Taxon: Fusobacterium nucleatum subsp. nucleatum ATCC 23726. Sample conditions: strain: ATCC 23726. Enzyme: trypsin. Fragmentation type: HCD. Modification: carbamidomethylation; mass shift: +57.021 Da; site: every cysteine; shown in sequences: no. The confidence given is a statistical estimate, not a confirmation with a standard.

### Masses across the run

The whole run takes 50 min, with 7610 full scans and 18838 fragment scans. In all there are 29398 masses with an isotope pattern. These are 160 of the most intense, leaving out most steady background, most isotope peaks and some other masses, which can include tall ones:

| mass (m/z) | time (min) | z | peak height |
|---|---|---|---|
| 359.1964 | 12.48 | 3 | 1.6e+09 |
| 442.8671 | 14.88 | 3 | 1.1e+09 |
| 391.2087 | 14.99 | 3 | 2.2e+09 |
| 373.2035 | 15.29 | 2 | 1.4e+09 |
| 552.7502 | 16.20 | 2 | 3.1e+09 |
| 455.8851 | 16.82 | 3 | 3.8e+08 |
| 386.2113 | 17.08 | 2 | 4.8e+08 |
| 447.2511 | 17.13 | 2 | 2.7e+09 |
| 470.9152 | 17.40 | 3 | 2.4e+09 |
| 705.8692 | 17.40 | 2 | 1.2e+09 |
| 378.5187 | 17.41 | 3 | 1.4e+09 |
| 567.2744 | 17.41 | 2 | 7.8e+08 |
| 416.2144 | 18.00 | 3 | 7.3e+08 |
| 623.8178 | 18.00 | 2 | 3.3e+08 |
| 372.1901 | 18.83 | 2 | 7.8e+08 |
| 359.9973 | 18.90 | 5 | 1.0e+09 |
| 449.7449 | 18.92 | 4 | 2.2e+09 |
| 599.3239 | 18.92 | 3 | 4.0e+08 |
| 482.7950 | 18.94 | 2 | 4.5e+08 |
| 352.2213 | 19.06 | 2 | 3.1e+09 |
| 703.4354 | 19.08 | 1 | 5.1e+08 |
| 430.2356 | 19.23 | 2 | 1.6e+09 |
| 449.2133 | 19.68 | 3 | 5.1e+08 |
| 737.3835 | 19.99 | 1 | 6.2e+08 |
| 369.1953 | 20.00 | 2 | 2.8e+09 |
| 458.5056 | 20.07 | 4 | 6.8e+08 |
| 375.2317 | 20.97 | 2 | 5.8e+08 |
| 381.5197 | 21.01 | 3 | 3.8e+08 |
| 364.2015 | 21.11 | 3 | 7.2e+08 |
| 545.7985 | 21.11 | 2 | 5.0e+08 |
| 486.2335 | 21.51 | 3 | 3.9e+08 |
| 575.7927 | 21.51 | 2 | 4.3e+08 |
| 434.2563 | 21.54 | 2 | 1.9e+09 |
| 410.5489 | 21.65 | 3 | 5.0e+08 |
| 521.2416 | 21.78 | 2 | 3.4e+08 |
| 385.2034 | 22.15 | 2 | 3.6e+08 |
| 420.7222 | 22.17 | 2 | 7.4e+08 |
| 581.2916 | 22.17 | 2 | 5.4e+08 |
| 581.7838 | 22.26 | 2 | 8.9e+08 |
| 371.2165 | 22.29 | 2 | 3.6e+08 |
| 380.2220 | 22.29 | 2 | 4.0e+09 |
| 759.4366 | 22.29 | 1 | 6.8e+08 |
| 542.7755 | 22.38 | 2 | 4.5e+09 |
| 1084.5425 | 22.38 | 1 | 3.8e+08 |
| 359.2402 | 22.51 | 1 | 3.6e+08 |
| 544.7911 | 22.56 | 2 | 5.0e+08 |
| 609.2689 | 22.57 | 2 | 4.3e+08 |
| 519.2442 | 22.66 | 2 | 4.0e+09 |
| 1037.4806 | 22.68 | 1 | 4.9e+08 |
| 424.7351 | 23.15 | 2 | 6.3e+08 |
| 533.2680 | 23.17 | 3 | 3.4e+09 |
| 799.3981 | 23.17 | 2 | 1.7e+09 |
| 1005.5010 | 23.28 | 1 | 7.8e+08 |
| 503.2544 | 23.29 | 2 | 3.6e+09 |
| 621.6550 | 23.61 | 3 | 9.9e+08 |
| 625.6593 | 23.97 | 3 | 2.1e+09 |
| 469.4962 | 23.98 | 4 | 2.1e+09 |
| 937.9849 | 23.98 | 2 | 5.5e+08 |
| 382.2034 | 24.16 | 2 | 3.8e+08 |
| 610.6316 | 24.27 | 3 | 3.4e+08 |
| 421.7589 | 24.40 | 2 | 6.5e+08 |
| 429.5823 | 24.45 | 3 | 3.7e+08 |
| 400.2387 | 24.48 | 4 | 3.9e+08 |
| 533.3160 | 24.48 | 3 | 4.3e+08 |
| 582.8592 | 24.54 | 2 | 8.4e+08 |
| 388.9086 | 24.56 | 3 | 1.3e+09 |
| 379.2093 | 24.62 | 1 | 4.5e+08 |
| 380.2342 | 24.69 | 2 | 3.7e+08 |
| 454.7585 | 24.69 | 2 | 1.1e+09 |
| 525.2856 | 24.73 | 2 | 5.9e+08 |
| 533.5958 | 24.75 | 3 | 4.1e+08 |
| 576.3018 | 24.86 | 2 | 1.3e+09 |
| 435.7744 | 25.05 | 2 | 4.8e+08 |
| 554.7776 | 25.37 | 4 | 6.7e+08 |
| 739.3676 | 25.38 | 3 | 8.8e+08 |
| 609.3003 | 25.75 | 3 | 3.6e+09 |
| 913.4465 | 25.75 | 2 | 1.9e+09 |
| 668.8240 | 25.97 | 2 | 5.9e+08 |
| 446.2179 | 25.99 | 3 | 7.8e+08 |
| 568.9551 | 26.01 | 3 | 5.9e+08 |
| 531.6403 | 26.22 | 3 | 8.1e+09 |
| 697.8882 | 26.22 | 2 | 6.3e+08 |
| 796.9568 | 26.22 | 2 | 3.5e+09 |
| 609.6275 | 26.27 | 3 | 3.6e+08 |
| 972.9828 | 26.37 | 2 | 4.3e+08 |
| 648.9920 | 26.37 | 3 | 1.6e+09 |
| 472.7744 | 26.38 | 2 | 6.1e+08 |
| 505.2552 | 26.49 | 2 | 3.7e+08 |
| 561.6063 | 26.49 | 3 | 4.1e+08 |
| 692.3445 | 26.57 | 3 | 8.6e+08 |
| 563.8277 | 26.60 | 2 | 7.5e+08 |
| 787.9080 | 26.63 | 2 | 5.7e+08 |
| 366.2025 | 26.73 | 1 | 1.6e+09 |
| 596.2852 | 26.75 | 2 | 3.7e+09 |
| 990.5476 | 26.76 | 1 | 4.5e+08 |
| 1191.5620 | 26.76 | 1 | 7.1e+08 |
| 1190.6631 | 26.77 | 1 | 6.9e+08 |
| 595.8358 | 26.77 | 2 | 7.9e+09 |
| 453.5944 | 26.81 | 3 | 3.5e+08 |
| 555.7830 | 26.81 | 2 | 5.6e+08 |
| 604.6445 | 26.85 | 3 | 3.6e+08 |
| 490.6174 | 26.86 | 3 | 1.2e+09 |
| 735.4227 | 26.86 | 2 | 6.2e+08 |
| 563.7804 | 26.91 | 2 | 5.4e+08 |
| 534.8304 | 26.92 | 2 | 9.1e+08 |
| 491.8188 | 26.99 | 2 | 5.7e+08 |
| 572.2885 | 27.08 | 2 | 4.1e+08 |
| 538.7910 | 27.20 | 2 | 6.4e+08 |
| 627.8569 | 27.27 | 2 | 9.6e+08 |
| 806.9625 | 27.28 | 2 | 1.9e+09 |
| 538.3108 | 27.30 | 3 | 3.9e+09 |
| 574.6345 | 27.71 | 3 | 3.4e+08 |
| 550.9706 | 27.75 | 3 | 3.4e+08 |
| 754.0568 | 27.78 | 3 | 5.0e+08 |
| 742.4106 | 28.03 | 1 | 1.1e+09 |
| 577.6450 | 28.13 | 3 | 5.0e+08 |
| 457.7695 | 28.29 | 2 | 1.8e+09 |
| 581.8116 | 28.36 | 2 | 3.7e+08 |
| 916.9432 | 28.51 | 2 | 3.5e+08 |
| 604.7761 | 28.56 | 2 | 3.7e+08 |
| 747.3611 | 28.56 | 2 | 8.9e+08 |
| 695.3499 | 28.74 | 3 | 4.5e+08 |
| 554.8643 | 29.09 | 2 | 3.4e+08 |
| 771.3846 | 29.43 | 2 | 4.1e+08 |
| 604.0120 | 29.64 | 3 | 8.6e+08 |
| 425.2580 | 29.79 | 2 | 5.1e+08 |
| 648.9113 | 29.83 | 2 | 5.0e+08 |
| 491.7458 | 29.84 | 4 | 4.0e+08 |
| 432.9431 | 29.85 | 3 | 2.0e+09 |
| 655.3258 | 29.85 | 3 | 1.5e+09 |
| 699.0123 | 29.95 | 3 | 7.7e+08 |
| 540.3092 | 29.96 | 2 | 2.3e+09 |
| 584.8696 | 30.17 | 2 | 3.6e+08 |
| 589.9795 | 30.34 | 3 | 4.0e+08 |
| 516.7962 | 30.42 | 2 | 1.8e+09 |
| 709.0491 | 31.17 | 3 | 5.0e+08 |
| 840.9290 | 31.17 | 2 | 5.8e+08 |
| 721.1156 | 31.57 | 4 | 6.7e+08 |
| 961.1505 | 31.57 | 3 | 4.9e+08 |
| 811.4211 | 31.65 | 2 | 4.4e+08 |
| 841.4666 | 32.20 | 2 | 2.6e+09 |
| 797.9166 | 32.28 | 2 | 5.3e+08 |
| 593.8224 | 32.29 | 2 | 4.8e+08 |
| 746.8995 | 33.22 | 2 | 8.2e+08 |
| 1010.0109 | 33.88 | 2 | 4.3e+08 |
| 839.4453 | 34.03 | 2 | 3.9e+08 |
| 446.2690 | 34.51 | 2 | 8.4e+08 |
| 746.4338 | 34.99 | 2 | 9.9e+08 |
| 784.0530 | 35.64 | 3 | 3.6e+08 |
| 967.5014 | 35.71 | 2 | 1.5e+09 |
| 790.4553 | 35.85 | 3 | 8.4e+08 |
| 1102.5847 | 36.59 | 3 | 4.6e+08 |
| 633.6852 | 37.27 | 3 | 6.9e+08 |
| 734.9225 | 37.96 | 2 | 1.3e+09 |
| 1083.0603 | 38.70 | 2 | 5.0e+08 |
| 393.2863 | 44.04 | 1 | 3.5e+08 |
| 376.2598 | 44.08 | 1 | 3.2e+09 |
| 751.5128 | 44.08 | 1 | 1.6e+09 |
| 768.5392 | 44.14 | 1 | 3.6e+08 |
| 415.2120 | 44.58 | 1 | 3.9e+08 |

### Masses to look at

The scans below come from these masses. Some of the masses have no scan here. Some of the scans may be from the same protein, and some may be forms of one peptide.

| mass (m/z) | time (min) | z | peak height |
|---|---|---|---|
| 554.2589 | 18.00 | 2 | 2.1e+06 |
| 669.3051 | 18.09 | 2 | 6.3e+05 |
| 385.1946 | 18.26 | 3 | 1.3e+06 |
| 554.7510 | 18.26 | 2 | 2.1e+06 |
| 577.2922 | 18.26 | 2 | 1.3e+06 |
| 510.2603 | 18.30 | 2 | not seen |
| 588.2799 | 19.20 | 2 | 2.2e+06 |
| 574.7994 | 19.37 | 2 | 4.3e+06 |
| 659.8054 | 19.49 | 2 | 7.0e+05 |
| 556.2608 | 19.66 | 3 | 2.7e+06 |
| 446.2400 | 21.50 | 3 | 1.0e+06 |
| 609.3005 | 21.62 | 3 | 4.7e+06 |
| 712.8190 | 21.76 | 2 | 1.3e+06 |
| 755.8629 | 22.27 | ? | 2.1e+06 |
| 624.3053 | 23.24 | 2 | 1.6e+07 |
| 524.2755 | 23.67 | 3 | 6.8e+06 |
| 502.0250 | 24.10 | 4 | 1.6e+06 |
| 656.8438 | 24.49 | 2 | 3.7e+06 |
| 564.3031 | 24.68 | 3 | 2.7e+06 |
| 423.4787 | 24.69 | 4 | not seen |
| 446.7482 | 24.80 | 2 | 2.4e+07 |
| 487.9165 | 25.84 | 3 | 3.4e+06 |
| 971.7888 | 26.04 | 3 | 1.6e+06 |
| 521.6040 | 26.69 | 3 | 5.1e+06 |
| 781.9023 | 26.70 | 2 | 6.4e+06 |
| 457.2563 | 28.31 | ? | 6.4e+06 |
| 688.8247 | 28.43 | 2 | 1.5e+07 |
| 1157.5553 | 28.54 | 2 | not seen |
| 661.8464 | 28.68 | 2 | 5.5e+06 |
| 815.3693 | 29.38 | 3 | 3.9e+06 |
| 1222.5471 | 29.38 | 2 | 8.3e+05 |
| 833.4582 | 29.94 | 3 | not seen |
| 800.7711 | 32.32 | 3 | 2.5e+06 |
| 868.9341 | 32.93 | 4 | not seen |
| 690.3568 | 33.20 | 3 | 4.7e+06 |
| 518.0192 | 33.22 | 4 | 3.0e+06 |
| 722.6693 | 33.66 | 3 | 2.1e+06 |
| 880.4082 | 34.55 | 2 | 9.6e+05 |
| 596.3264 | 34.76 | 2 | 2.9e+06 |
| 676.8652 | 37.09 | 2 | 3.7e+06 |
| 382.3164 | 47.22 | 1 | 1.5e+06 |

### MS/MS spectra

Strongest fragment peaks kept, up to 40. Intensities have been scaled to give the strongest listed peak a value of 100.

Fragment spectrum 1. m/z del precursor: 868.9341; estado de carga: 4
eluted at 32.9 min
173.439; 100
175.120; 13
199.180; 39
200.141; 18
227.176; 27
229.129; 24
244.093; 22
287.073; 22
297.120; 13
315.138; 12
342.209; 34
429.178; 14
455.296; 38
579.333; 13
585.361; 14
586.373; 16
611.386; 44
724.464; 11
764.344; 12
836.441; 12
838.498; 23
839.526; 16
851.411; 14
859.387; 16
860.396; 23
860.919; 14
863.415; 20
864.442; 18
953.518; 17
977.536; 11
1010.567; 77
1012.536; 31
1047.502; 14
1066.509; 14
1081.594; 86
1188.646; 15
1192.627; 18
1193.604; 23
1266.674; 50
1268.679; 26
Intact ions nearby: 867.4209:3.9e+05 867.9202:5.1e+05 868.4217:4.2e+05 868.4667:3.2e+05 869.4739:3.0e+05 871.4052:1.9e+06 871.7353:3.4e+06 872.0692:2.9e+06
Peak labels: none made
Rank 1: no confident match

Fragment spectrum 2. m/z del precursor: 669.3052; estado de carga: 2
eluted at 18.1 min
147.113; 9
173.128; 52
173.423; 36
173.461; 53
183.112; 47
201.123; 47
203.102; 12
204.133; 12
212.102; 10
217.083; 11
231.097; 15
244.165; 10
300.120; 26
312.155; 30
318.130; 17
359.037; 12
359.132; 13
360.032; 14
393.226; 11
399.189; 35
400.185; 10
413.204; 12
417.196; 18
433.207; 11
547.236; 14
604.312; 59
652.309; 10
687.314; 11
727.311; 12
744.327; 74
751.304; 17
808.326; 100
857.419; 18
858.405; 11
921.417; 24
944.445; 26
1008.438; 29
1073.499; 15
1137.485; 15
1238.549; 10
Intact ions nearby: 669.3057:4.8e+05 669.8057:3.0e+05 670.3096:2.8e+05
Peak labels:
147.113: y1
204.133: y2
433.207: y4
547.236: y5
751.304: y7
808.326: y8
921.417: y9
1008.438: y10
1137.485: y11
1238.549: y12
201.123: b2
417.196: b4
744.327: y8-64
944.445: y10-64
183.112: b2-18
312.155: b3-18
399.189: b4-18
173.128: a2
203.102: internal TE-28
217.083: internal ES
231.097: internal TE
300.120: internal TES-18
318.130: internal TES
Rank 1: VTESIGGM[+15.9949]NNDGK (prob. 0.99)
Protein: Formate acetyltransferase (pflB, D5RDZ7)

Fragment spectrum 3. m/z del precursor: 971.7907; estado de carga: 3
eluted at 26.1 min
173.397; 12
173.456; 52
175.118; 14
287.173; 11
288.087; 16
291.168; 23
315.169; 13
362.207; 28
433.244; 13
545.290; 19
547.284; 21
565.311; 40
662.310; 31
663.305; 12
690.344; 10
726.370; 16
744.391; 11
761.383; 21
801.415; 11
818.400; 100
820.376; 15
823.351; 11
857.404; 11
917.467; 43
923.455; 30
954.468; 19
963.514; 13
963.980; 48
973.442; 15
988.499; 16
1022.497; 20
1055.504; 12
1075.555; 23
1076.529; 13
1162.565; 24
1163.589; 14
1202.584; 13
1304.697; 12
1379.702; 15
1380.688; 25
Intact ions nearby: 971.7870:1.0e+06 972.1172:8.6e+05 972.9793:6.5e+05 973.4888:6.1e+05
Peak labels:
291.168: y3
362.207: y4
433.244: y5
547.284: y6
662.310: y7
761.383: y8
818.400: y9
917.467: y10
988.499: y11
1075.555: y12
1162.565: y13
315.169: b4
744.391: b9
801.415: b10
1202.584: b14
726.370: b9-18
1055.504: b13-18
287.173: a4
Rank 1: ASGVASSALGTGNEVNGDYSSAVGVDNAASGK at M+1 (prob. 0.90)
Protein: Hep/Hag repeat protein (HMPREF0397_1721, D5RET6)

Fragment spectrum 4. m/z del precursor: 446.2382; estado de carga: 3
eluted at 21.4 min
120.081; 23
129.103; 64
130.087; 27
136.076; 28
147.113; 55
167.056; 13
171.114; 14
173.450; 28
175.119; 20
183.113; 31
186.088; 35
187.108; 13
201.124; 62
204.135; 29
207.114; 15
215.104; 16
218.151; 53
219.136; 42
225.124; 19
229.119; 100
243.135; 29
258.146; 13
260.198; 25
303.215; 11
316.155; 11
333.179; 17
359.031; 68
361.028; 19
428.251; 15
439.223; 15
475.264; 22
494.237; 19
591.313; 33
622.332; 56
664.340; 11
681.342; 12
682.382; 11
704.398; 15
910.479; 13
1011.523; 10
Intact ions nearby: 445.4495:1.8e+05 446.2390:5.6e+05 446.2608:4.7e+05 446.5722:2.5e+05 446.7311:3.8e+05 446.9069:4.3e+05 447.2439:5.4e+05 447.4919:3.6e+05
Peak labels:
147.113: y1
439.223: y3
681.342: y5
910.479: y7
1011.523: y8
229.119: b2
129.103: y1-18
130.087: y1-17
258.146: y2-18
201.124: a2
428.251: internal PTTK
136.076: imm. Y
Rank 1: LDPTTKEIYEK (prob. 0.99)
Protein: Formate acetyltransferase (pflB, D5RDZ7)

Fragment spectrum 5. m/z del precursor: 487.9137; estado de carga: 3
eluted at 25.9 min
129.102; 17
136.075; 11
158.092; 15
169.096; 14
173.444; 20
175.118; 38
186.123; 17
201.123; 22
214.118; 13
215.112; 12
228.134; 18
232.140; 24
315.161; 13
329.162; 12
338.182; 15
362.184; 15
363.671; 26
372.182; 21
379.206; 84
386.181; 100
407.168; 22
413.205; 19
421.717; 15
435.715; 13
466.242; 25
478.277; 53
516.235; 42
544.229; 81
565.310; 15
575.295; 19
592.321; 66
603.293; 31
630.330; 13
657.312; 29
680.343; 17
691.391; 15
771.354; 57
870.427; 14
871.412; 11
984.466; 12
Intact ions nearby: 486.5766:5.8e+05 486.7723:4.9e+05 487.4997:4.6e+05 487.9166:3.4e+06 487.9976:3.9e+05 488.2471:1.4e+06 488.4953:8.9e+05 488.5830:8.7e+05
Peak labels:
175.118: y1
232.140: y2
379.206: y3
478.277: y4
592.321: y5
691.391: y6
407.168: b4
544.229: b5
657.312: b6
329.162: b6(2+)
771.354: b7
386.181: b7(2+)
870.427: b8
435.715: b8(2+)
984.466: b9
158.092: y1-17
215.112: y2-17
362.184: y3-17
575.295: y5-17
516.235: a5
186.123: internal NV-28
214.118: internal NV
228.134: internal LN
Rank 1: [-17.0265]-QTGHHLNVNVFGR (prob. 0.90)
Protein: Formate acetyltransferase (pflB, D5RDZ7)

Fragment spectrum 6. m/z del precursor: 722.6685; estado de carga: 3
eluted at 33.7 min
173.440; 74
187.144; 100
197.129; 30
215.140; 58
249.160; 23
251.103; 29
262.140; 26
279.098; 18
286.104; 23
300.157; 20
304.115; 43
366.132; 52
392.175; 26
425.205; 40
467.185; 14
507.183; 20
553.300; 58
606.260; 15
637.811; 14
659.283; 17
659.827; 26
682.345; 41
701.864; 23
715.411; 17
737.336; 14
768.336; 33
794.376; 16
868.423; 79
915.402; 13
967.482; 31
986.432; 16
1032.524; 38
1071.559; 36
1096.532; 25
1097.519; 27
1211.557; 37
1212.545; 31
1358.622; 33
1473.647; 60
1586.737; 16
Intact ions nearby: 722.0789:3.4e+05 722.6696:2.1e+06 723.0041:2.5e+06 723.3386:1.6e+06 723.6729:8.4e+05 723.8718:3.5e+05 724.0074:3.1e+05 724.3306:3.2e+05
Peak labels:
262.140: y2
425.205: y3
553.300: y4
682.345: y5
868.423: y6
967.482: y7
1096.532: y8
1211.557: y9
1358.622: y10
1473.647: y11
737.336: y11(2+)
1586.737: y12
215.140: b2
197.129: b2-18
187.144: a2
251.103: internal DY-28
279.098: internal DY
286.104: internal TSD-18
304.115: internal TSD
366.132: internal SDY
Rank 1: ITSDYLDFDEVWEKYDK (prob. 0.99)
Protein: Formate acetyltransferase (pflB, D5RDZ7)

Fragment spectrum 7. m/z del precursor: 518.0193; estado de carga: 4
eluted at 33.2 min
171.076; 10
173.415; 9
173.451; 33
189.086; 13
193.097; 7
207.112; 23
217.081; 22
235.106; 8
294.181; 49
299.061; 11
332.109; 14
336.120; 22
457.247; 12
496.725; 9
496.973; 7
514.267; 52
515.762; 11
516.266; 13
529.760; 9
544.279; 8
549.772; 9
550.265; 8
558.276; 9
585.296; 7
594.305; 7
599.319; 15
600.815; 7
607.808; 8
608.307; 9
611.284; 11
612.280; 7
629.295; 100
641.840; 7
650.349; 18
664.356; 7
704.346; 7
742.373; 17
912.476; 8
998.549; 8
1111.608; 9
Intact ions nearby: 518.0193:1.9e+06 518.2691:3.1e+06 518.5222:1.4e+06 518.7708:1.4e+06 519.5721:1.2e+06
Peak labels:
294.181: y2
457.247: y3
514.267: y4
629.295: y5
742.373: y6
912.476: y8
217.081: b2
332.109: b3
529.760: b9(2+)
607.808: b11(2+)
664.356: b12(2+)
611.284: y5-18
189.086: a2
336.120: internal DGY
608.307: b11(2+) isotope
Rank 1: TDDEKKNNLVGLLDGYFK (prob. 0.99)
Protein: Formate acetyltransferase (pflB, D5RDZ7)

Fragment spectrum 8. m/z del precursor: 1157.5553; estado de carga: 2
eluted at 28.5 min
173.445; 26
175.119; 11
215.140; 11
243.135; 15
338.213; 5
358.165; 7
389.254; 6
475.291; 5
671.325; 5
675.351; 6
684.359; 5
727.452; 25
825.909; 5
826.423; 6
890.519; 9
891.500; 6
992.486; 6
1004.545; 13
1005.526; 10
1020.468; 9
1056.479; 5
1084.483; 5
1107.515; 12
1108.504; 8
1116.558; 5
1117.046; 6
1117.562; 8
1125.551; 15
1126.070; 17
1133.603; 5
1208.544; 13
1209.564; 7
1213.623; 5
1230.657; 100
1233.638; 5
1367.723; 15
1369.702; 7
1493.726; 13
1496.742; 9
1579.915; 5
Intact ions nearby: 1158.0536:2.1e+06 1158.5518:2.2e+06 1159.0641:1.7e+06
Peak labels:
175.119: y1
389.254: y3
727.452: y6
890.519: y7
1004.545: y8
1133.603: y9
1230.657: y10
1367.723: y11
684.359: y11(2+)
1496.742: y12
243.135: b2
671.325: b6
1084.483: b9
1116.558: y9-17
1213.623: y10-17
675.351: y11-18(2+)
338.213: b3-18
1020.468: b9-64
215.140: a2
1056.479: a9
358.165: internal LED
Rank 1: ELLEDAM[+15.9949]EHPENYPQLTIR (prob. 0.99)
Protein: Formate acetyltransferase (pflB, D5RDZ7)

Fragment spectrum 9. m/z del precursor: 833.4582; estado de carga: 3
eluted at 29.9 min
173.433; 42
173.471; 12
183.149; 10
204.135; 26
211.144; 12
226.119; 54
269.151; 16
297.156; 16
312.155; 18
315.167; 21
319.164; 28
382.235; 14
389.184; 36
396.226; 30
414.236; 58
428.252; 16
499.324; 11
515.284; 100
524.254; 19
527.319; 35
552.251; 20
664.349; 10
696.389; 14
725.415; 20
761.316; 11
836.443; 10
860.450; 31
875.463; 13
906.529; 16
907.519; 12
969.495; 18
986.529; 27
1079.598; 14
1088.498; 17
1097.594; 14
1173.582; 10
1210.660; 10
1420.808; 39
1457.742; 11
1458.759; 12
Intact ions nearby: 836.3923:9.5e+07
Peak labels:
204.135: y2
319.164: y3
515.284: y5
725.415: y7
969.495: y9
1097.594: y10
1210.660: y11
1420.808: y13
986.529: y17(2+)
315.167: b3
414.236: b4
527.319: b5
836.443: y8-18
297.156: b3-18
396.226: b4-18
499.324: a5
183.149: internal LP-28
211.144: internal LP
226.119: internal PQ
312.155: internal PVD
389.184: internal PQY
552.251: internal PQYY
Rank 1: ADKVLPQYYPLLKDEPIPVDGK (prob. 0.99)
Protein: L-rhamnonate dehydratase (HMPREF0397_0445, D5RB60)

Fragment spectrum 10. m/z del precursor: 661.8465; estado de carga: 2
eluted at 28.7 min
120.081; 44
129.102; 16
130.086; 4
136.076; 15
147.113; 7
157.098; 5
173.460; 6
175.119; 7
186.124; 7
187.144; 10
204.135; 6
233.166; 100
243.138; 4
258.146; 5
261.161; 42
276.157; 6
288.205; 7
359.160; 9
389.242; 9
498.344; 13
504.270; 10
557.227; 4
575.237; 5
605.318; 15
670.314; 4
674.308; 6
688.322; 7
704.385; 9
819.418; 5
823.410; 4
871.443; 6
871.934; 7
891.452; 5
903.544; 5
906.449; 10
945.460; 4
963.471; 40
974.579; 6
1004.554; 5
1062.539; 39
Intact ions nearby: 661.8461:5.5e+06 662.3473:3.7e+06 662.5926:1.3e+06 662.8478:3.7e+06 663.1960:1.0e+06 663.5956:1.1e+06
Peak labels:
147.113: y1
276.157: y2
389.242: y3
504.270: y4
605.318: y5
704.385: y6
906.449: y8
963.471: y9
1062.539: y10
261.161: b2
129.102: y1-18
130.086: y1-17
258.146: y2-18
945.460: y9-18
233.166: a2
157.098: internal VG
243.138: internal IE
359.160: internal VGSD
120.081: imm. F
Rank 1: FIVGSDVTDIEK (prob. 0.99)
Protein: L-rhamnonate dehydratase (HMPREF0397_0445, D5RB60)

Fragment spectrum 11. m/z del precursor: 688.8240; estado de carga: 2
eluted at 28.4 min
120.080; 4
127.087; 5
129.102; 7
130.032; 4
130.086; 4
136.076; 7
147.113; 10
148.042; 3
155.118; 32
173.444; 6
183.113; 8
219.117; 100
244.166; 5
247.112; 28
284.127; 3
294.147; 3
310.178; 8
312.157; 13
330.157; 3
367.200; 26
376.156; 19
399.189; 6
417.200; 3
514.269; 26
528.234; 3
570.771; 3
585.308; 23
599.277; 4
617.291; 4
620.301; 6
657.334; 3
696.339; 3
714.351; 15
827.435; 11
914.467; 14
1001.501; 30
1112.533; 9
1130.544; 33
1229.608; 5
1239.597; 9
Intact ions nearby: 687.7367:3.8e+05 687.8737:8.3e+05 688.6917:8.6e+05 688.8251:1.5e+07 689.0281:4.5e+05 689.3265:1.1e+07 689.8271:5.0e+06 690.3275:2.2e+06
Peak labels:
147.113: y1
310.178: y2
367.200: y3
514.269: y4
585.308: y5
714.351: y6
827.435: y7
914.467: y8
1001.501: y9
1130.544: y10
1229.608: y11
247.112: b2
376.156: b3
129.102: y1-18
130.086: y1-17
696.339: y6-18
1112.533: y10-18
183.113: b2-64
312.157: b3-64
399.189: b4-64
219.117: a2
417.200: internal ESSL
120.080: imm. F
136.076: imm. Y
Rank 1: M[+15.9949]VESSLEAFGYK (prob. 0.99)
Protein: Formate acetyltransferase (pflB, D5RDZ7)

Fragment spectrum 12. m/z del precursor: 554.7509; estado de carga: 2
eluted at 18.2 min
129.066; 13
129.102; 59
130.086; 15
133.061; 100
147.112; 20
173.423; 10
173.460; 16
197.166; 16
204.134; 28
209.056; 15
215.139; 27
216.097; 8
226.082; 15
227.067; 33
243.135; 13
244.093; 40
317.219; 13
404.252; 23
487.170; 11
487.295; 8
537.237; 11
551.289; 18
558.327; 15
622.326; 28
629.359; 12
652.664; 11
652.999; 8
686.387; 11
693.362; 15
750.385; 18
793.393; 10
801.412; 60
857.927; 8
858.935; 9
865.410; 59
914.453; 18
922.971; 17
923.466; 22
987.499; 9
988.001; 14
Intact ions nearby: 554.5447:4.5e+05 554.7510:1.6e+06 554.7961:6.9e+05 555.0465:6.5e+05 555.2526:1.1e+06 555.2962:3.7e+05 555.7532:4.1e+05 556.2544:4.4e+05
Peak labels:
147.112: y1
204.134: y2
317.219: y3
404.252: y4
551.289: y5
622.326: y6
693.362: y7
750.385: y8
865.410: y9
244.093: b2
129.102: y1-18
130.086: y1-17
558.327: y6-64
629.359: y7-64
686.387: y8-64
801.412: y9-64
226.082: b2-18
227.067: b2-17
216.097: a2
129.066: internal GA
Rank 1: DQN[+0.9840]GAAM[+15.9949]SLGK (prob. 0.99)
Protein: Formate acetyltransferase (pflB, D5RDZ7)

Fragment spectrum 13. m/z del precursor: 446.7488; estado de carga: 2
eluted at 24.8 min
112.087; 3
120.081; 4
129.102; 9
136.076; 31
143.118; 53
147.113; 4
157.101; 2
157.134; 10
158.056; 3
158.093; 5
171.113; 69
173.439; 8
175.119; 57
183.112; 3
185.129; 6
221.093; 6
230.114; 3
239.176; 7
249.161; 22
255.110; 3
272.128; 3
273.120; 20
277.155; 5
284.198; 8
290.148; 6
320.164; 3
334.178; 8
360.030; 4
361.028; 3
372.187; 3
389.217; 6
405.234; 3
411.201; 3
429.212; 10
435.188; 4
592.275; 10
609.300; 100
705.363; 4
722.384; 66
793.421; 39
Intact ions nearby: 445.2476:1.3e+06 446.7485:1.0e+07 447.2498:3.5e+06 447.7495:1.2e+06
Peak labels:
175.119: y1
290.148: y2
389.217: y3
609.300: y5
722.384: y6
793.421: y7
171.113: b2
284.198: b3
158.093: y1-17
273.120: y2-17
372.187: y3-17
429.212: y4-17
592.275: y5-17
705.363: y6-17
143.118: a2
157.134: internal AL-28
185.129: internal AL
221.093: internal YG
249.161: internal LY-28
277.155: internal LY
334.178: internal LYG
435.188: internal YGVD
112.087: imm. R-17
136.076: imm. Y
Rank 1: VALYGVDR (prob. 0.99)
Protein: Formate acetyltransferase (pflB, D5RDZ7)

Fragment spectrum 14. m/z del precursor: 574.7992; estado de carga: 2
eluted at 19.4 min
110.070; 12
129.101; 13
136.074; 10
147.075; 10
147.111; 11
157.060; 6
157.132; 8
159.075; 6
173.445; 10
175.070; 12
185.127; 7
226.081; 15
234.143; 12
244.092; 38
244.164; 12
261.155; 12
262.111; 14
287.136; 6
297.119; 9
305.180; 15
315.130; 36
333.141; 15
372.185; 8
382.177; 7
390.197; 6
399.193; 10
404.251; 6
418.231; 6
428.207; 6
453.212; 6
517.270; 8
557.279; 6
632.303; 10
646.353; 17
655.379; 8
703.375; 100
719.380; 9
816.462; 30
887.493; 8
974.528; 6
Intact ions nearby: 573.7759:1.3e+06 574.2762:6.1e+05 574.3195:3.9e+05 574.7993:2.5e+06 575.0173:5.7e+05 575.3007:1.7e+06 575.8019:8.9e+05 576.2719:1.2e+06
Peak labels:
147.111: y1
234.143: y2
305.180: y3
404.251: y4
646.353: y7
703.375: y8
816.462: y9
887.493: y10
974.528: y11
175.070: b2
333.141: b4
129.101: y1-18
157.060: b2-18
244.092: b3-18
315.130: b4-18
428.207: b5-18
147.075: a2
157.132: internal AL-28
159.075: internal SA
185.127: internal AL
Rank 1: SSSALGAGNVASK (prob. 0.99)
Protein: Hep/Hag repeat protein (HMPREF0397_1721, D5RET6)

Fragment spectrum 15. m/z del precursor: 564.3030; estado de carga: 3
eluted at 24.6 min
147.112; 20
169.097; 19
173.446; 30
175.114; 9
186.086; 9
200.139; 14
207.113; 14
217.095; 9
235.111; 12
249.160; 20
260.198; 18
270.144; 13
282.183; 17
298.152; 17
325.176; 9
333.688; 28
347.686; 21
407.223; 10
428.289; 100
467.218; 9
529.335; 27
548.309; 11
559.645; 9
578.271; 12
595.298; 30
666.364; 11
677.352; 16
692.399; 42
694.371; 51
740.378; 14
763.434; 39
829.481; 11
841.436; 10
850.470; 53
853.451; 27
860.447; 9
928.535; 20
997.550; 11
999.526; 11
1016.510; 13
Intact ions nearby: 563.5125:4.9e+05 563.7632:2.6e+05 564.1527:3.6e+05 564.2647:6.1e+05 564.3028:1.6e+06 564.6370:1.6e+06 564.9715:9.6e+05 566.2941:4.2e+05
Peak labels:
147.112: y1
260.198: y2
428.289: y4
529.335: y5
692.399: y6
763.434: y7
850.470: y8
997.550: y9
595.298: b6
298.152: b6(2+)
694.371: b7
347.686: b7(2+)
841.436: b8
578.271: b6-17
169.097: internal PA
186.086: internal NA
270.144: internal TPA
282.183: internal PAI
Rank 1: KSHNAGVFSAYTPAIK (prob. 0.99)
Protein: Formate acetyltransferase (pflB, D5RDZ7)

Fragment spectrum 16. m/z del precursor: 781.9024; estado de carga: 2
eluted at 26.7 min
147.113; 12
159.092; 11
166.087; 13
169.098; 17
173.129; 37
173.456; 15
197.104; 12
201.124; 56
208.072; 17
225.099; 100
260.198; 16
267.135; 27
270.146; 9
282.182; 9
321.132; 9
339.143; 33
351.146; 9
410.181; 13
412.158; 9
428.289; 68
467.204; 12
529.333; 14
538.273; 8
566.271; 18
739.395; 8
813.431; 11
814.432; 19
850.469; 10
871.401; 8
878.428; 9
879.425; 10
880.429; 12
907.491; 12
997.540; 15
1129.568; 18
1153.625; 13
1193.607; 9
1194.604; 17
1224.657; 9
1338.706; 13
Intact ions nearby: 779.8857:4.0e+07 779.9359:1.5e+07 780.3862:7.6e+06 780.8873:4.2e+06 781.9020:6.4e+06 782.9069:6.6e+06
Against scan 15, the neutral mass is about 128.10 Da lighter. The peaks in common include scan 15's y1, y2, y4, y5, y8 and y9. Shifted by that mass: that scan's b6 to 467.204 (b5 here), b7 to 566.271 (b6 here).
Peak labels:
147.113: y1
260.198: y2
428.289: y4
529.333: y5
850.469: y8
997.540: y9
1153.625: y11
1224.657: y12
1338.706: y13
225.099: b2
339.143: b3
410.181: b4
467.204: b5
566.271: b6
871.401: b9
321.132: b3-18
197.104: a2
538.273: a6
169.098: internal PA
270.146: internal TPA
282.182: internal PAI
Rank 1: SHNAGVFSAYTPAIK (prob. 0.99)
Protein: Formate acetyltransferase (pflB, D5RDZ7)

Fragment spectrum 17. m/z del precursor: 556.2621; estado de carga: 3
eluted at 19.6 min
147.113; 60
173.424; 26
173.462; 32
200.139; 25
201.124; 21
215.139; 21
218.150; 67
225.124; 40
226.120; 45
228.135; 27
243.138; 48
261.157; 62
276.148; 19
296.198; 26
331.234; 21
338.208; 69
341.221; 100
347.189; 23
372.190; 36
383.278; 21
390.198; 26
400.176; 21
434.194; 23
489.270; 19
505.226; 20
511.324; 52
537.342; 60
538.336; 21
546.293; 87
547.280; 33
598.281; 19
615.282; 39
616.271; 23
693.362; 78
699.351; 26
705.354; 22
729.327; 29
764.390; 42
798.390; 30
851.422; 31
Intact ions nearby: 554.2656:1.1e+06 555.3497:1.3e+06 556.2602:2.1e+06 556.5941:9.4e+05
Peak labels:
147.113: y1
261.157: y2
390.198: y3
489.270: y4
546.293: y5
693.362: y6
347.189: y6(2+)
764.390: y7
851.422: y8
615.282: b6
729.327: b7
372.190: y3-18
226.120: b2-17
Rank 1: NKADGENSSAFGVENK (prob. 0.99)
Protein: Hep/Hag repeat protein (HMPREF0397_1721, D5RET6)

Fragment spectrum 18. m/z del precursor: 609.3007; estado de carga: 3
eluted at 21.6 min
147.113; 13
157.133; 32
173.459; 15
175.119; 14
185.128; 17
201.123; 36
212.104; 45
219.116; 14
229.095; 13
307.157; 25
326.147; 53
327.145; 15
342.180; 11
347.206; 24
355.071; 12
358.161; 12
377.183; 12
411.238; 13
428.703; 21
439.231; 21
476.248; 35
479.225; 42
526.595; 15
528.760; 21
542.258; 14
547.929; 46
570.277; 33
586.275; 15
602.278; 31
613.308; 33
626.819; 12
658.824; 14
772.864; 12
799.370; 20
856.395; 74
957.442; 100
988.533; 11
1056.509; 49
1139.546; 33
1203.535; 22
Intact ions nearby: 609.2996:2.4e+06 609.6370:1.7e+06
Peak labels:
175.119: y1
347.206: y3
476.248: y4
613.308: y5
307.157: y5(2+)
799.370: y7
856.395: y8
428.703: y8(2+)
957.442: y9
479.225: y9(2+)
1056.509: y10
528.760: y10(2+)
1203.535: y11
602.278: y11(2+)
658.824: y12(2+)
772.864: y14(2+)
547.929: y15(3+)
185.128: b2
1139.546: y11-64
570.277: y11-64(2+)
626.819: y12-64(2+)
157.133: a2
201.123: internal VT
212.104: internal PN
229.095: internal NN
326.147: internal PNN
342.180: internal NNI
439.231: internal PNNI
Rank 1: LAPNNIM[+15.9949]VTGGEHEATR (prob. 0.99)
Protein: L-rhamnonate dehydratase (HMPREF0397_0445, D5RB60)

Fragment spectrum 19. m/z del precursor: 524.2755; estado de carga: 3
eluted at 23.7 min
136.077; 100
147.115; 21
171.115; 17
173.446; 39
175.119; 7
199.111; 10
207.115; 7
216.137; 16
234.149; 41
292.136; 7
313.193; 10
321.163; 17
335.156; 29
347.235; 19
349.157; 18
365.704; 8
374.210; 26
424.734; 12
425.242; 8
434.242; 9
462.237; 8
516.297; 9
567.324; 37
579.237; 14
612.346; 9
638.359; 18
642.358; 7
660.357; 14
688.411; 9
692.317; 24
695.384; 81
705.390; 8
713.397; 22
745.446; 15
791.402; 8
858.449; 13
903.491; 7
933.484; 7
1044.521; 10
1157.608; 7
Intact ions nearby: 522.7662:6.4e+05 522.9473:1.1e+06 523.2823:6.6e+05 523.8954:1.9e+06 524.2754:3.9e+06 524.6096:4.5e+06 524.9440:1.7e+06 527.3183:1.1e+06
Peak labels:
147.115: y1
234.149: y2
347.235: y3
567.324: y5
638.359: y6
695.384: y7
858.449: y8
1044.521: y10
1157.608: y11
199.111: b2
642.358: b6
713.397: b7
933.484: b9
216.137: y2-18
171.115: a2
292.136: internal AYG
313.193: internal PSK
349.157: internal YGAG
612.346: internal PSKIDA
136.077: imm. Y
Rank 1: TPSKIDAYGAGYISK (prob. 0.99)
Protein: Formate acetyltransferase (pflB, D5RDZ7)

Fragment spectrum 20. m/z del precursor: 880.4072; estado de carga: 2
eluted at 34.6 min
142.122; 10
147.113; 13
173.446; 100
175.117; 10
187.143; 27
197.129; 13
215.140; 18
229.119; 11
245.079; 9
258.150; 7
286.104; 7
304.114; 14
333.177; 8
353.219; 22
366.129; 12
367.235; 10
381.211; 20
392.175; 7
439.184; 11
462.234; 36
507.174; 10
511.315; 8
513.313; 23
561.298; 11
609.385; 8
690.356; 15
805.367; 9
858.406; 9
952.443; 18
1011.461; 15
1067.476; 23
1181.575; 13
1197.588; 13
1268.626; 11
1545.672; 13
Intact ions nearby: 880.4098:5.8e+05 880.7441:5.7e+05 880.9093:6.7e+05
Compared with scan 6, this peptide measures about 406.18 Da lighter. The peaks in common include that scan's b2. Shifted by that mass: that scan's y4 to 147.113 (y1 here), y6 to 462.234 (y3 here), y7 to 561.298 (y4 here), y8 to 690.356 (y5 here), y9 to 805.367 (y6 here).
Peak labels:
147.113: y1
462.234: y3
561.298: y4
690.356: y5
805.367: y6
952.443: y7
1067.476: y8
1545.672: y12
215.140: b2
258.150: y2-18
197.129: b2-18
187.143: a2
286.104: internal TSD-18
304.114: internal TSD
366.129: internal SDY
507.174: internal DFDE
Rank 1: ITSDYLDFDEVWEK (prob. 0.99)
Protein: Formate acetyltransferase (pflB, D5RDZ7)

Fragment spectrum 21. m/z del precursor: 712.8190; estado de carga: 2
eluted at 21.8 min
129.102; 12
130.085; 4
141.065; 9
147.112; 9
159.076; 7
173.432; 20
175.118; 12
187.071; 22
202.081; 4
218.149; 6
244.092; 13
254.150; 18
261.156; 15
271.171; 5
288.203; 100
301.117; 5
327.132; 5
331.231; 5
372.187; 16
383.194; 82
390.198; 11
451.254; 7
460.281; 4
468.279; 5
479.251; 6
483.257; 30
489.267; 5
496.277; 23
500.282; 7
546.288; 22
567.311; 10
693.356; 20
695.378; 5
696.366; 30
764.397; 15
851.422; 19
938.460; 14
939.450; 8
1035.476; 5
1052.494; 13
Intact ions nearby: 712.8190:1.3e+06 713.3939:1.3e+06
Relative to scan 17, this peptide measures about 242.14 Da lighter. Recurring here: that scan's y1, y2, y3, y4, y5, y6, y7 and y8.
Peak labels:
147.112: y1
261.156: y2
390.198: y3
489.267: y4
546.288: y5
693.356: y6
764.397: y7
851.422: y8
938.460: y9
1052.494: y10
187.071: b2
244.092: b3
129.102: y1-18
130.085: y1-17
372.187: y3-18
1035.476: y10-17
159.076: a2
301.117: internal GEN
Rank 1: ADGENSSAFGVENK (prob. 0.99)
Protein: Hep/Hag repeat protein (HMPREF0397_1721, D5RET6)

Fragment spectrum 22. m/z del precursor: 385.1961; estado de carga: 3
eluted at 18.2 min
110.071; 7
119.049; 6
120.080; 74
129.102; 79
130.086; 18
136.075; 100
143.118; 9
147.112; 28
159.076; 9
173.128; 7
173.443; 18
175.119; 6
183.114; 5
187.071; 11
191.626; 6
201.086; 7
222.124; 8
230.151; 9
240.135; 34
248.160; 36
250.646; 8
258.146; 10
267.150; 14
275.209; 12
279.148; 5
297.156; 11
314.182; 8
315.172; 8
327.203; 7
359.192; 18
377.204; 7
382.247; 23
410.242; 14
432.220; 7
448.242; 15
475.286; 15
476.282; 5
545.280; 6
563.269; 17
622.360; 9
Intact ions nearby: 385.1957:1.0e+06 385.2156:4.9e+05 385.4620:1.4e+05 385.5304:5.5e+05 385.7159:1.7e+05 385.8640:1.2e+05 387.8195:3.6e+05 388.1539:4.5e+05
Peak labels:
147.112: y1
248.160: y2
377.204: y3
448.242: y4
563.269: y5
258.146: b2
129.102: y1-18
130.086: y1-17
359.192: y3-18
240.135: b2-18
297.156: b3-18
410.242: b4-18
230.151: a2
159.076: internal DA-28
187.071: internal DA
201.086: internal AE
136.075: imm. Y
Rank 1: EKGIYDAETK (prob. 0.99)
Protein: Formate acetyltransferase (pflB, D5RDZ7)

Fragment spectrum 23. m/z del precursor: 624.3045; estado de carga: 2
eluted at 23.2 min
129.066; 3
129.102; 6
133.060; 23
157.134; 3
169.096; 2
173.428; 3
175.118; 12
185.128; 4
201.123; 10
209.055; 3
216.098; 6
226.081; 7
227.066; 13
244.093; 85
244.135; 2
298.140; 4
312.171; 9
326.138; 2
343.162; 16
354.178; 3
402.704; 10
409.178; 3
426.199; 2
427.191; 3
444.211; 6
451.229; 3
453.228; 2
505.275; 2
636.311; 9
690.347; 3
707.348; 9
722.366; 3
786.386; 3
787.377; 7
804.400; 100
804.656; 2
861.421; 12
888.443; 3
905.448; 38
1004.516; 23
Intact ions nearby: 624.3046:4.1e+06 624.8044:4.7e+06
Peak labels:
175.118: y1
451.229: y3
636.311: y5
707.348: y6
354.178: y6(2+)
804.400: y7
402.704: y7(2+)
905.448: y8
453.228: y8(2+)
1004.516: y9
244.093: b2
343.162: b3
444.211: b4
786.386: y7-18
787.377: y7-17
226.081: b2-18
227.066: b2-17
326.138: b3-17
426.199: b4-18
216.098: a2
129.066: internal AG
169.096: internal PA
201.123: internal VT
Rank 1: DQVTPAGQFER (prob. 0.99)
Protein: Formate acetyltransferase (pflB, D5RDZ7)

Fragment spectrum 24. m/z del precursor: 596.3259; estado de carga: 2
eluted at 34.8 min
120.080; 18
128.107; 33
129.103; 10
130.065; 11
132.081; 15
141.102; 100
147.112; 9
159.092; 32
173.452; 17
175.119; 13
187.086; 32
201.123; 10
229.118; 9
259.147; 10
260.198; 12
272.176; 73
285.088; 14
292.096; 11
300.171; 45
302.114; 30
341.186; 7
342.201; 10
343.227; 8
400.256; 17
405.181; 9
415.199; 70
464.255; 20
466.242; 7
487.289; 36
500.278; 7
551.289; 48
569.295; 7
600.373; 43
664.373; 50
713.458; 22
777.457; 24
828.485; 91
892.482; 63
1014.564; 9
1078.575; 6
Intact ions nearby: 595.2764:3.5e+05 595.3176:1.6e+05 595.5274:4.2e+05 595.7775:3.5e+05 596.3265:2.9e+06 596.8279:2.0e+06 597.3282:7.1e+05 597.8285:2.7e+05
Peak labels:
147.112: y1
260.198: y2
464.255: y4
551.289: y5
664.373: y6
777.457: y7
892.482: y8
300.171: b2
415.199: b3
129.103: y1-18
400.256: y4-64
487.289: y5-64
600.373: y6-64
713.458: y7-64
828.485: y8-64
1014.564: y9-64
272.176: a2
201.123: internal LS
229.118: internal DI
292.096: internal SGM[+15.9949]
302.114: internal WD
342.201: internal DIL
405.181: internal LSGM[+15.9949]
159.092: imm. W
Rank 1: LWDILSGM[+15.9949]LK (prob. 0.99)
Protein: Formate acetyltransferase (pflB, D5RDZ7)

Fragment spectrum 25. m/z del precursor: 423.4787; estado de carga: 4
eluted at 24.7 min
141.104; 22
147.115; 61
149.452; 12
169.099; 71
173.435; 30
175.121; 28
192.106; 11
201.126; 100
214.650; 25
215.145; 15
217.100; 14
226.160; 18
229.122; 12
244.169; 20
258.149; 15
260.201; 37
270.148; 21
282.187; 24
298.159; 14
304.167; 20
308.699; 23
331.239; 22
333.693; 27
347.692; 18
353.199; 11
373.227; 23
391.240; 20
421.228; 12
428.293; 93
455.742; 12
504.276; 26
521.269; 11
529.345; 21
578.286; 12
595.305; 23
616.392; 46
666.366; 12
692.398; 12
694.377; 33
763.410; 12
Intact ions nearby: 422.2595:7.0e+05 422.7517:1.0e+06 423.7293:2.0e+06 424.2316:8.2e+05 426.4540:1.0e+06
Same neutral mass as scan 15, at another charge and at about the same time. The peaks in common include scan 15's b6, b6(2+), b7, b7(2+), y1, y2, y4 and y5.
Peak labels:
147.115: y1
260.201: y2
331.239: y3
428.293: y4
214.650: y4(2+)
529.345: y5
353.199: b3
595.305: b6
298.159: b6(2+)
694.377: b7
347.692: b7(2+)
421.228: b8(2+)
455.742: b9-18(2+)
270.148: internal TPA
282.187: internal PAI
Rank 1: KSHNAGVFSAYTPAIK (prob. 0.99)
Protein: Formate acetyltransferase (pflB, D5RDZ7)

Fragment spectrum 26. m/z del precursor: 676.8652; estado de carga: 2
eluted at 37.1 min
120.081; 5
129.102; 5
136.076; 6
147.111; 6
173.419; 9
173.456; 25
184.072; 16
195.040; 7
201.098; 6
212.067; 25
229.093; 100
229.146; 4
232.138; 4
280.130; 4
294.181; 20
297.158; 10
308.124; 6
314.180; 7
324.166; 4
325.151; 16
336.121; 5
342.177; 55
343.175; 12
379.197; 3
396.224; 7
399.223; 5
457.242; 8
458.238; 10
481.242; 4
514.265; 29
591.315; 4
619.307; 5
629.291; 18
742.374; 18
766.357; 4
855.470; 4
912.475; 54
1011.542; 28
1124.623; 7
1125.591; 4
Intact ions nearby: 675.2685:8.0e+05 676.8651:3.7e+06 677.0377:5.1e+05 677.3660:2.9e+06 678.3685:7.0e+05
Compared with scan 7, the neutral mass is about 716.33 Da lighter. Shared peaks include that scan's y2, y3, y4, y5, y6 and y8.
Peak labels:
147.111: y1
294.181: y2
457.242: y3
514.265: y4
629.291: y5
742.374: y6
855.470: y7
912.475: y8
1011.542: y9
1124.623: y10
229.093: b2
342.177: b3
129.102: y1-18
212.067: b2-17
324.166: b3-18
325.151: b3-17
481.242: b5-17
201.098: a2
314.180: a3
399.223: internal GLLD
120.081: imm. F
136.076: imm. Y
Rank 1: NNLVGLLDGYFK (prob. 0.99)
Protein: Formate acetyltransferase (pflB, D5RDZ7)

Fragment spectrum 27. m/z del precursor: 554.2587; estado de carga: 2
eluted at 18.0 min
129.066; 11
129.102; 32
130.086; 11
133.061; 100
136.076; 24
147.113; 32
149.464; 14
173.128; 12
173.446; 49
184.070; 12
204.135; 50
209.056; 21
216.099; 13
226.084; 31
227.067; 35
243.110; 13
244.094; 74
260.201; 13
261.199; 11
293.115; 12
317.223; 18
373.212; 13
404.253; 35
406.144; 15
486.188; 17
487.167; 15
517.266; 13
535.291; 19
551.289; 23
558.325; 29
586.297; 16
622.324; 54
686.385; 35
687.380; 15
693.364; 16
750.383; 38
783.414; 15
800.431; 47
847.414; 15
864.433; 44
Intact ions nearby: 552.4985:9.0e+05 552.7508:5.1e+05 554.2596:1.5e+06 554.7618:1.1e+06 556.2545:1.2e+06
Against scan 12, the neutral mass is about 0.98 Da lighter. The peaks in common include that scan's y1, y2, y3, y4, y5, y6, y7 and y8. Moved by the same mass: that scan's y9 to 864.433.
Peak labels:
147.113: y1
204.135: y2
317.223: y3
404.253: y4
551.289: y5
622.324: y6
693.364: y7
750.383: y8
864.433: y9
244.094: b2
486.188: b5
129.102: y1-18
130.086: y1-17
558.325: y6-64
686.385: y8-64
800.431: y9-64
847.414: y9-17
226.084: b2-18
227.067: b2-17
216.099: a2
129.066: internal GA
243.110: internal QN
Rank 1: DQNGAAM[+15.9949]SLGK (prob. 0.99)
Protein: Formate acetyltransferase (pflB, D5RDZ7)

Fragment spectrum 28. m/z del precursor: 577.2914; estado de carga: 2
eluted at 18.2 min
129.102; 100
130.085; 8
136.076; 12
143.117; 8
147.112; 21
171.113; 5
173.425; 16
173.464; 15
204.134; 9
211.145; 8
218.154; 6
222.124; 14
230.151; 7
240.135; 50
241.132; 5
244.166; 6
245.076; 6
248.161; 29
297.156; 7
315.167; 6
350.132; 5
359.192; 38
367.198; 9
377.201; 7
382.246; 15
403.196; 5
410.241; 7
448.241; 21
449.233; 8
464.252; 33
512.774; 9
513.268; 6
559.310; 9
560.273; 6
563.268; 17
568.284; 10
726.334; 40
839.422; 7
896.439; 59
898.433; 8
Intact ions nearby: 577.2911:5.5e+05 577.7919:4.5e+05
The same neutral mass as scan 22, in a different charge state and at about the same time. The peaks in common include scan 22's y1, y2, y3, y4 and y5.
Peak labels:
147.112: y1
248.161: y2
377.201: y3
448.241: y4
563.268: y5
726.334: y6
839.422: y7
896.439: y8
512.774: y9(2+)
315.167: b3
129.102: y1-18
130.085: y1-17
359.192: y3-18
240.135: b2-18
297.156: b3-18
410.241: b4-18
230.151: a2
568.284: precursor-18(2+)
143.117: internal GI-28
171.113: internal GI
136.076: imm. Y
Rank 1: EKGIYDAETK (prob. 0.99)
Protein: Formate acetyltransferase (pflB, D5RDZ7)

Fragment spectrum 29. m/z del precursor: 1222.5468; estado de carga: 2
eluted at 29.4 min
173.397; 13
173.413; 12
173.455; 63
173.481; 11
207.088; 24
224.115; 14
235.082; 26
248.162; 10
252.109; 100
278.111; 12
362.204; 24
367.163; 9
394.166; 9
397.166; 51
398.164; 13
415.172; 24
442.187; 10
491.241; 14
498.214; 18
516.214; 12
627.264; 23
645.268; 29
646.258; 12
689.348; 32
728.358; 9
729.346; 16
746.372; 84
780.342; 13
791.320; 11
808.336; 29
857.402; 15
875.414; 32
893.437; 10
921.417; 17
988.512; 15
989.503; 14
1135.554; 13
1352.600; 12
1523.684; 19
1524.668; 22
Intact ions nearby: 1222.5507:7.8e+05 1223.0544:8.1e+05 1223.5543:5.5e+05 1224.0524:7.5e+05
Peak labels:
248.162: y2
362.204: y3
491.241: y4
689.348: y6
746.372: y7
875.414: y8
988.512: y9
1135.554: y10
1523.684: y14
252.109: b2
415.172: b3
516.214: b4
645.268: b5
808.336: b6
921.417: b7
728.358: y7-18
729.346: y7-17
857.402: y8-18
235.082: b2-17
397.166: b3-18
498.214: b4-18
627.264: b5-18
646.258: b11-18(2+)
224.115: a2
Rank 1: HNYTEYLGDESFLEGPTENTK (prob. 0.99)
Protein: Formate acetyltransferase (pflB, D5RDZ7)

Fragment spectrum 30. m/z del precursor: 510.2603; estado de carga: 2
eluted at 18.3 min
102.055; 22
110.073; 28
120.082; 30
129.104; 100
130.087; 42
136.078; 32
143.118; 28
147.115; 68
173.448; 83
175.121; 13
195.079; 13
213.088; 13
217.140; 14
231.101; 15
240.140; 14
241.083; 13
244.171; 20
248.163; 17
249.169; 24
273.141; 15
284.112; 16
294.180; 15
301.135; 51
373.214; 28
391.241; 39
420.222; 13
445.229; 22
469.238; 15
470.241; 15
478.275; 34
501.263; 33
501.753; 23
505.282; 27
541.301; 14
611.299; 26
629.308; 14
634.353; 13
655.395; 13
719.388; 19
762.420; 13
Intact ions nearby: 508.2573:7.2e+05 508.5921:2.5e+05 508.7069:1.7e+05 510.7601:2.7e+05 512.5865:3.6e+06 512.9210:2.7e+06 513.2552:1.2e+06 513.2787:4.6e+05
Peak labels: none made
Rank 1: no peptide assigned

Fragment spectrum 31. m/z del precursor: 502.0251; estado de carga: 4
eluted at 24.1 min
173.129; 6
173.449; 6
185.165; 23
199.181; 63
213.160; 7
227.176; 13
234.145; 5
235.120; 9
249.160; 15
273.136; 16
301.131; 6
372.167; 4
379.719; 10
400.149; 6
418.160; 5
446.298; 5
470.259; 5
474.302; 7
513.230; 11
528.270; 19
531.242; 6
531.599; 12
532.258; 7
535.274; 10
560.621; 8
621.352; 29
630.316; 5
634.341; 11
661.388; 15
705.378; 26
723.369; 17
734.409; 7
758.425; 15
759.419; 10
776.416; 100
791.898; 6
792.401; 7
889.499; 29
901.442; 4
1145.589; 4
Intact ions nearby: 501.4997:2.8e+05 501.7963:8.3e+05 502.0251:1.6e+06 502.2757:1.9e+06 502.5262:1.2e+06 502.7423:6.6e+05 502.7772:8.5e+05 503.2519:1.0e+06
Peak labels:
474.302: y4
758.425: y6
379.719: y6(2+)
1145.589: y9
723.369: y13(2+)
791.898: y14(2+)
528.270: y14(3+)
560.621: y15(3+)
213.160: b2
185.165: a2
792.401: y14(2+) isotope
Rank 1: LVIPHGSGVYSHHFVVTR (prob. 0.90)
Protein: L-rhamnonate dehydratase (HMPREF0397_0445, D5RB60)
Probable second peptide in the scan: IIDSQSLVK, 2+, precursor 501.80. Ions: b2 227.176, y4 446.298, y6 661.388, y7 776.416, y8 889.499

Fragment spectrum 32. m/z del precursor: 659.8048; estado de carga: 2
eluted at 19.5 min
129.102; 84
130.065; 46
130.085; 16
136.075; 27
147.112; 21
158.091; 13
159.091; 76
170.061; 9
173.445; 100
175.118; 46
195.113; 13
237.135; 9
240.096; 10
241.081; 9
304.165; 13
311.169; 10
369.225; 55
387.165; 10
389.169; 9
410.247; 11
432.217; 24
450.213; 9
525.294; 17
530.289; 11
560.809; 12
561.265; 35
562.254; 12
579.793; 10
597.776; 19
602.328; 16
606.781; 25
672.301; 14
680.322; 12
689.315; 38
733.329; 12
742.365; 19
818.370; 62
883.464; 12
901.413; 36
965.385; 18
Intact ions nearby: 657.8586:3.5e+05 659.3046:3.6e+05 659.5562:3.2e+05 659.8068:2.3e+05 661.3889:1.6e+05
Peak labels: none made
Rank 1: no peptide assigned

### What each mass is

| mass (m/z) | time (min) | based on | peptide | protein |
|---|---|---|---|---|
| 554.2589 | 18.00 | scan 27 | DQNGAAM[+15.9949]SLGK | pflB |
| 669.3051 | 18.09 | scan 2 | VTESIGGM[+15.9949]NNDGK | pflB |
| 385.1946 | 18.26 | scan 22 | EKGIYDAETK | pflB |
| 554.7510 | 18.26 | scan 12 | DQN[+0.9840]GAAM[+15.9949]SLGK | pflB |
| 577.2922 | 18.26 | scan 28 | EKGIYDAETK | pflB |
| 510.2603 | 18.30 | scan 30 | no label | - |
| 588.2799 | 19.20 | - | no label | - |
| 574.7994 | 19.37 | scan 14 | SSSALGAGNVASK | Hep/Hag repeat protein (D5RET6) |
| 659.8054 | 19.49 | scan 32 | no label | - |
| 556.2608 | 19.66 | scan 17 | NKADGENSSAFGVENK | Hep/Hag repeat protein (D5RET6) |
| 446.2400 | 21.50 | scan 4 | LDPTTKEIYEK | pflB |
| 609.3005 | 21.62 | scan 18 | LAPNNIM[+15.9949]VTGGEHEATR | L-rhamnonate dehydratase (D5RB60) |
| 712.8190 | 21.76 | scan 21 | ADGENSSAFGVENK | Hep/Hag repeat protein (D5RET6) |
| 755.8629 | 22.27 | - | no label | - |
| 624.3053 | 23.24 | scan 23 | DQVTPAGQFER | pflB |
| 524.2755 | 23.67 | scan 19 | TPSKIDAYGAGYISK | pflB |
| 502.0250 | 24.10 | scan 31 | LVIPHGSGVYSHHFVVTR | L-rhamnonate dehydratase (D5RB60) |
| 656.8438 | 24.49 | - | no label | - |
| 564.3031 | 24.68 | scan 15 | KSHNAGVFSAYTPAIK | pflB |
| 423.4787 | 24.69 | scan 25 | KSHNAGVFSAYTPAIK | pflB |
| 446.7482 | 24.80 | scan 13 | VALYGVDR | pflB |
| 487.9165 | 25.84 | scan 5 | [-17.0265]-QTGHHLNVNVFGR | pflB |
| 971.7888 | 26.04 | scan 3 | ASGVASSALGTGNEVNGDYSSAVGVDNAASGK at M+1 | Hep/Hag repeat protein (D5RET6) |
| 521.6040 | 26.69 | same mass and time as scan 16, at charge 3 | SHNAGVFSAYTPAIK | pflB |
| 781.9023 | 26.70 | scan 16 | SHNAGVFSAYTPAIK | pflB |
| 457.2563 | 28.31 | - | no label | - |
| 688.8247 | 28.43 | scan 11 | M[+15.9949]VESSLEAFGYK | pflB |
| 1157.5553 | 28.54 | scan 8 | ELLEDAM[+15.9949]EHPENYPQLTIR | pflB |
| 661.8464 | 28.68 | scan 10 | FIVGSDVTDIEK | L-rhamnonate dehydratase (D5RB60) |
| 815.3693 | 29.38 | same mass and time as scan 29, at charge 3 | HNYTEYLGDESFLEGPTENTK | pflB |
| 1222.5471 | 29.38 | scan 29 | HNYTEYLGDESFLEGPTENTK | pflB |
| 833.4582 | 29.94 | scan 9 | ADKVLPQYYPLLKDEPIPVDGK | L-rhamnonate dehydratase (D5RB60) |
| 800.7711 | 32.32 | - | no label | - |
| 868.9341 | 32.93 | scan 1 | no label | - |
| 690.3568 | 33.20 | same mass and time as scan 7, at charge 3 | TDDEKKNNLVGLLDGYFK | pflB |
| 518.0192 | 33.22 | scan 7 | TDDEKKNNLVGLLDGYFK | pflB |
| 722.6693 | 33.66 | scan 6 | ITSDYLDFDEVWEKYDK | pflB |
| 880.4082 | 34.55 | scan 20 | ITSDYLDFDEVWEK | pflB |
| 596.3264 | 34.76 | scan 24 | LWDILSGM[+15.9949]LK | pflB |
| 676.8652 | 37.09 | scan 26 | NNLVGLLDGYFK | pflB |
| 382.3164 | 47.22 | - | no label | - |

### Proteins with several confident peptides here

- Scans 2, 4, 5, 6, 7, 8, 11, 12, 13, 15, 16, 19, 20, 22, 23, 24, 25, 26, 27, 28 and 29: 18 peptides of Formate acetyltransferase (pflB, D5RDZ7). These scans cover residues 24-44, 46-55, 59-83, 109-131, 134-149, 176-183, 256-266, 322-334, 443-470 and 666-715 of its 743 residues.
- Scans 3, 14, 17 and 21: 4 peptides of Hep/Hag repeat protein (HMPREF0397_1721, D5RET6). These scans cover residues 226-241 and 270-314 of its 456 residues.
- Scans 9, 10, 18 and 31: 4 peptides of L-rhamnonate dehydratase (HMPREF0397_0445, D5RB60). These scans cover residues 94-105, 259-275, 316-333 and 348-369 of its 396 residues.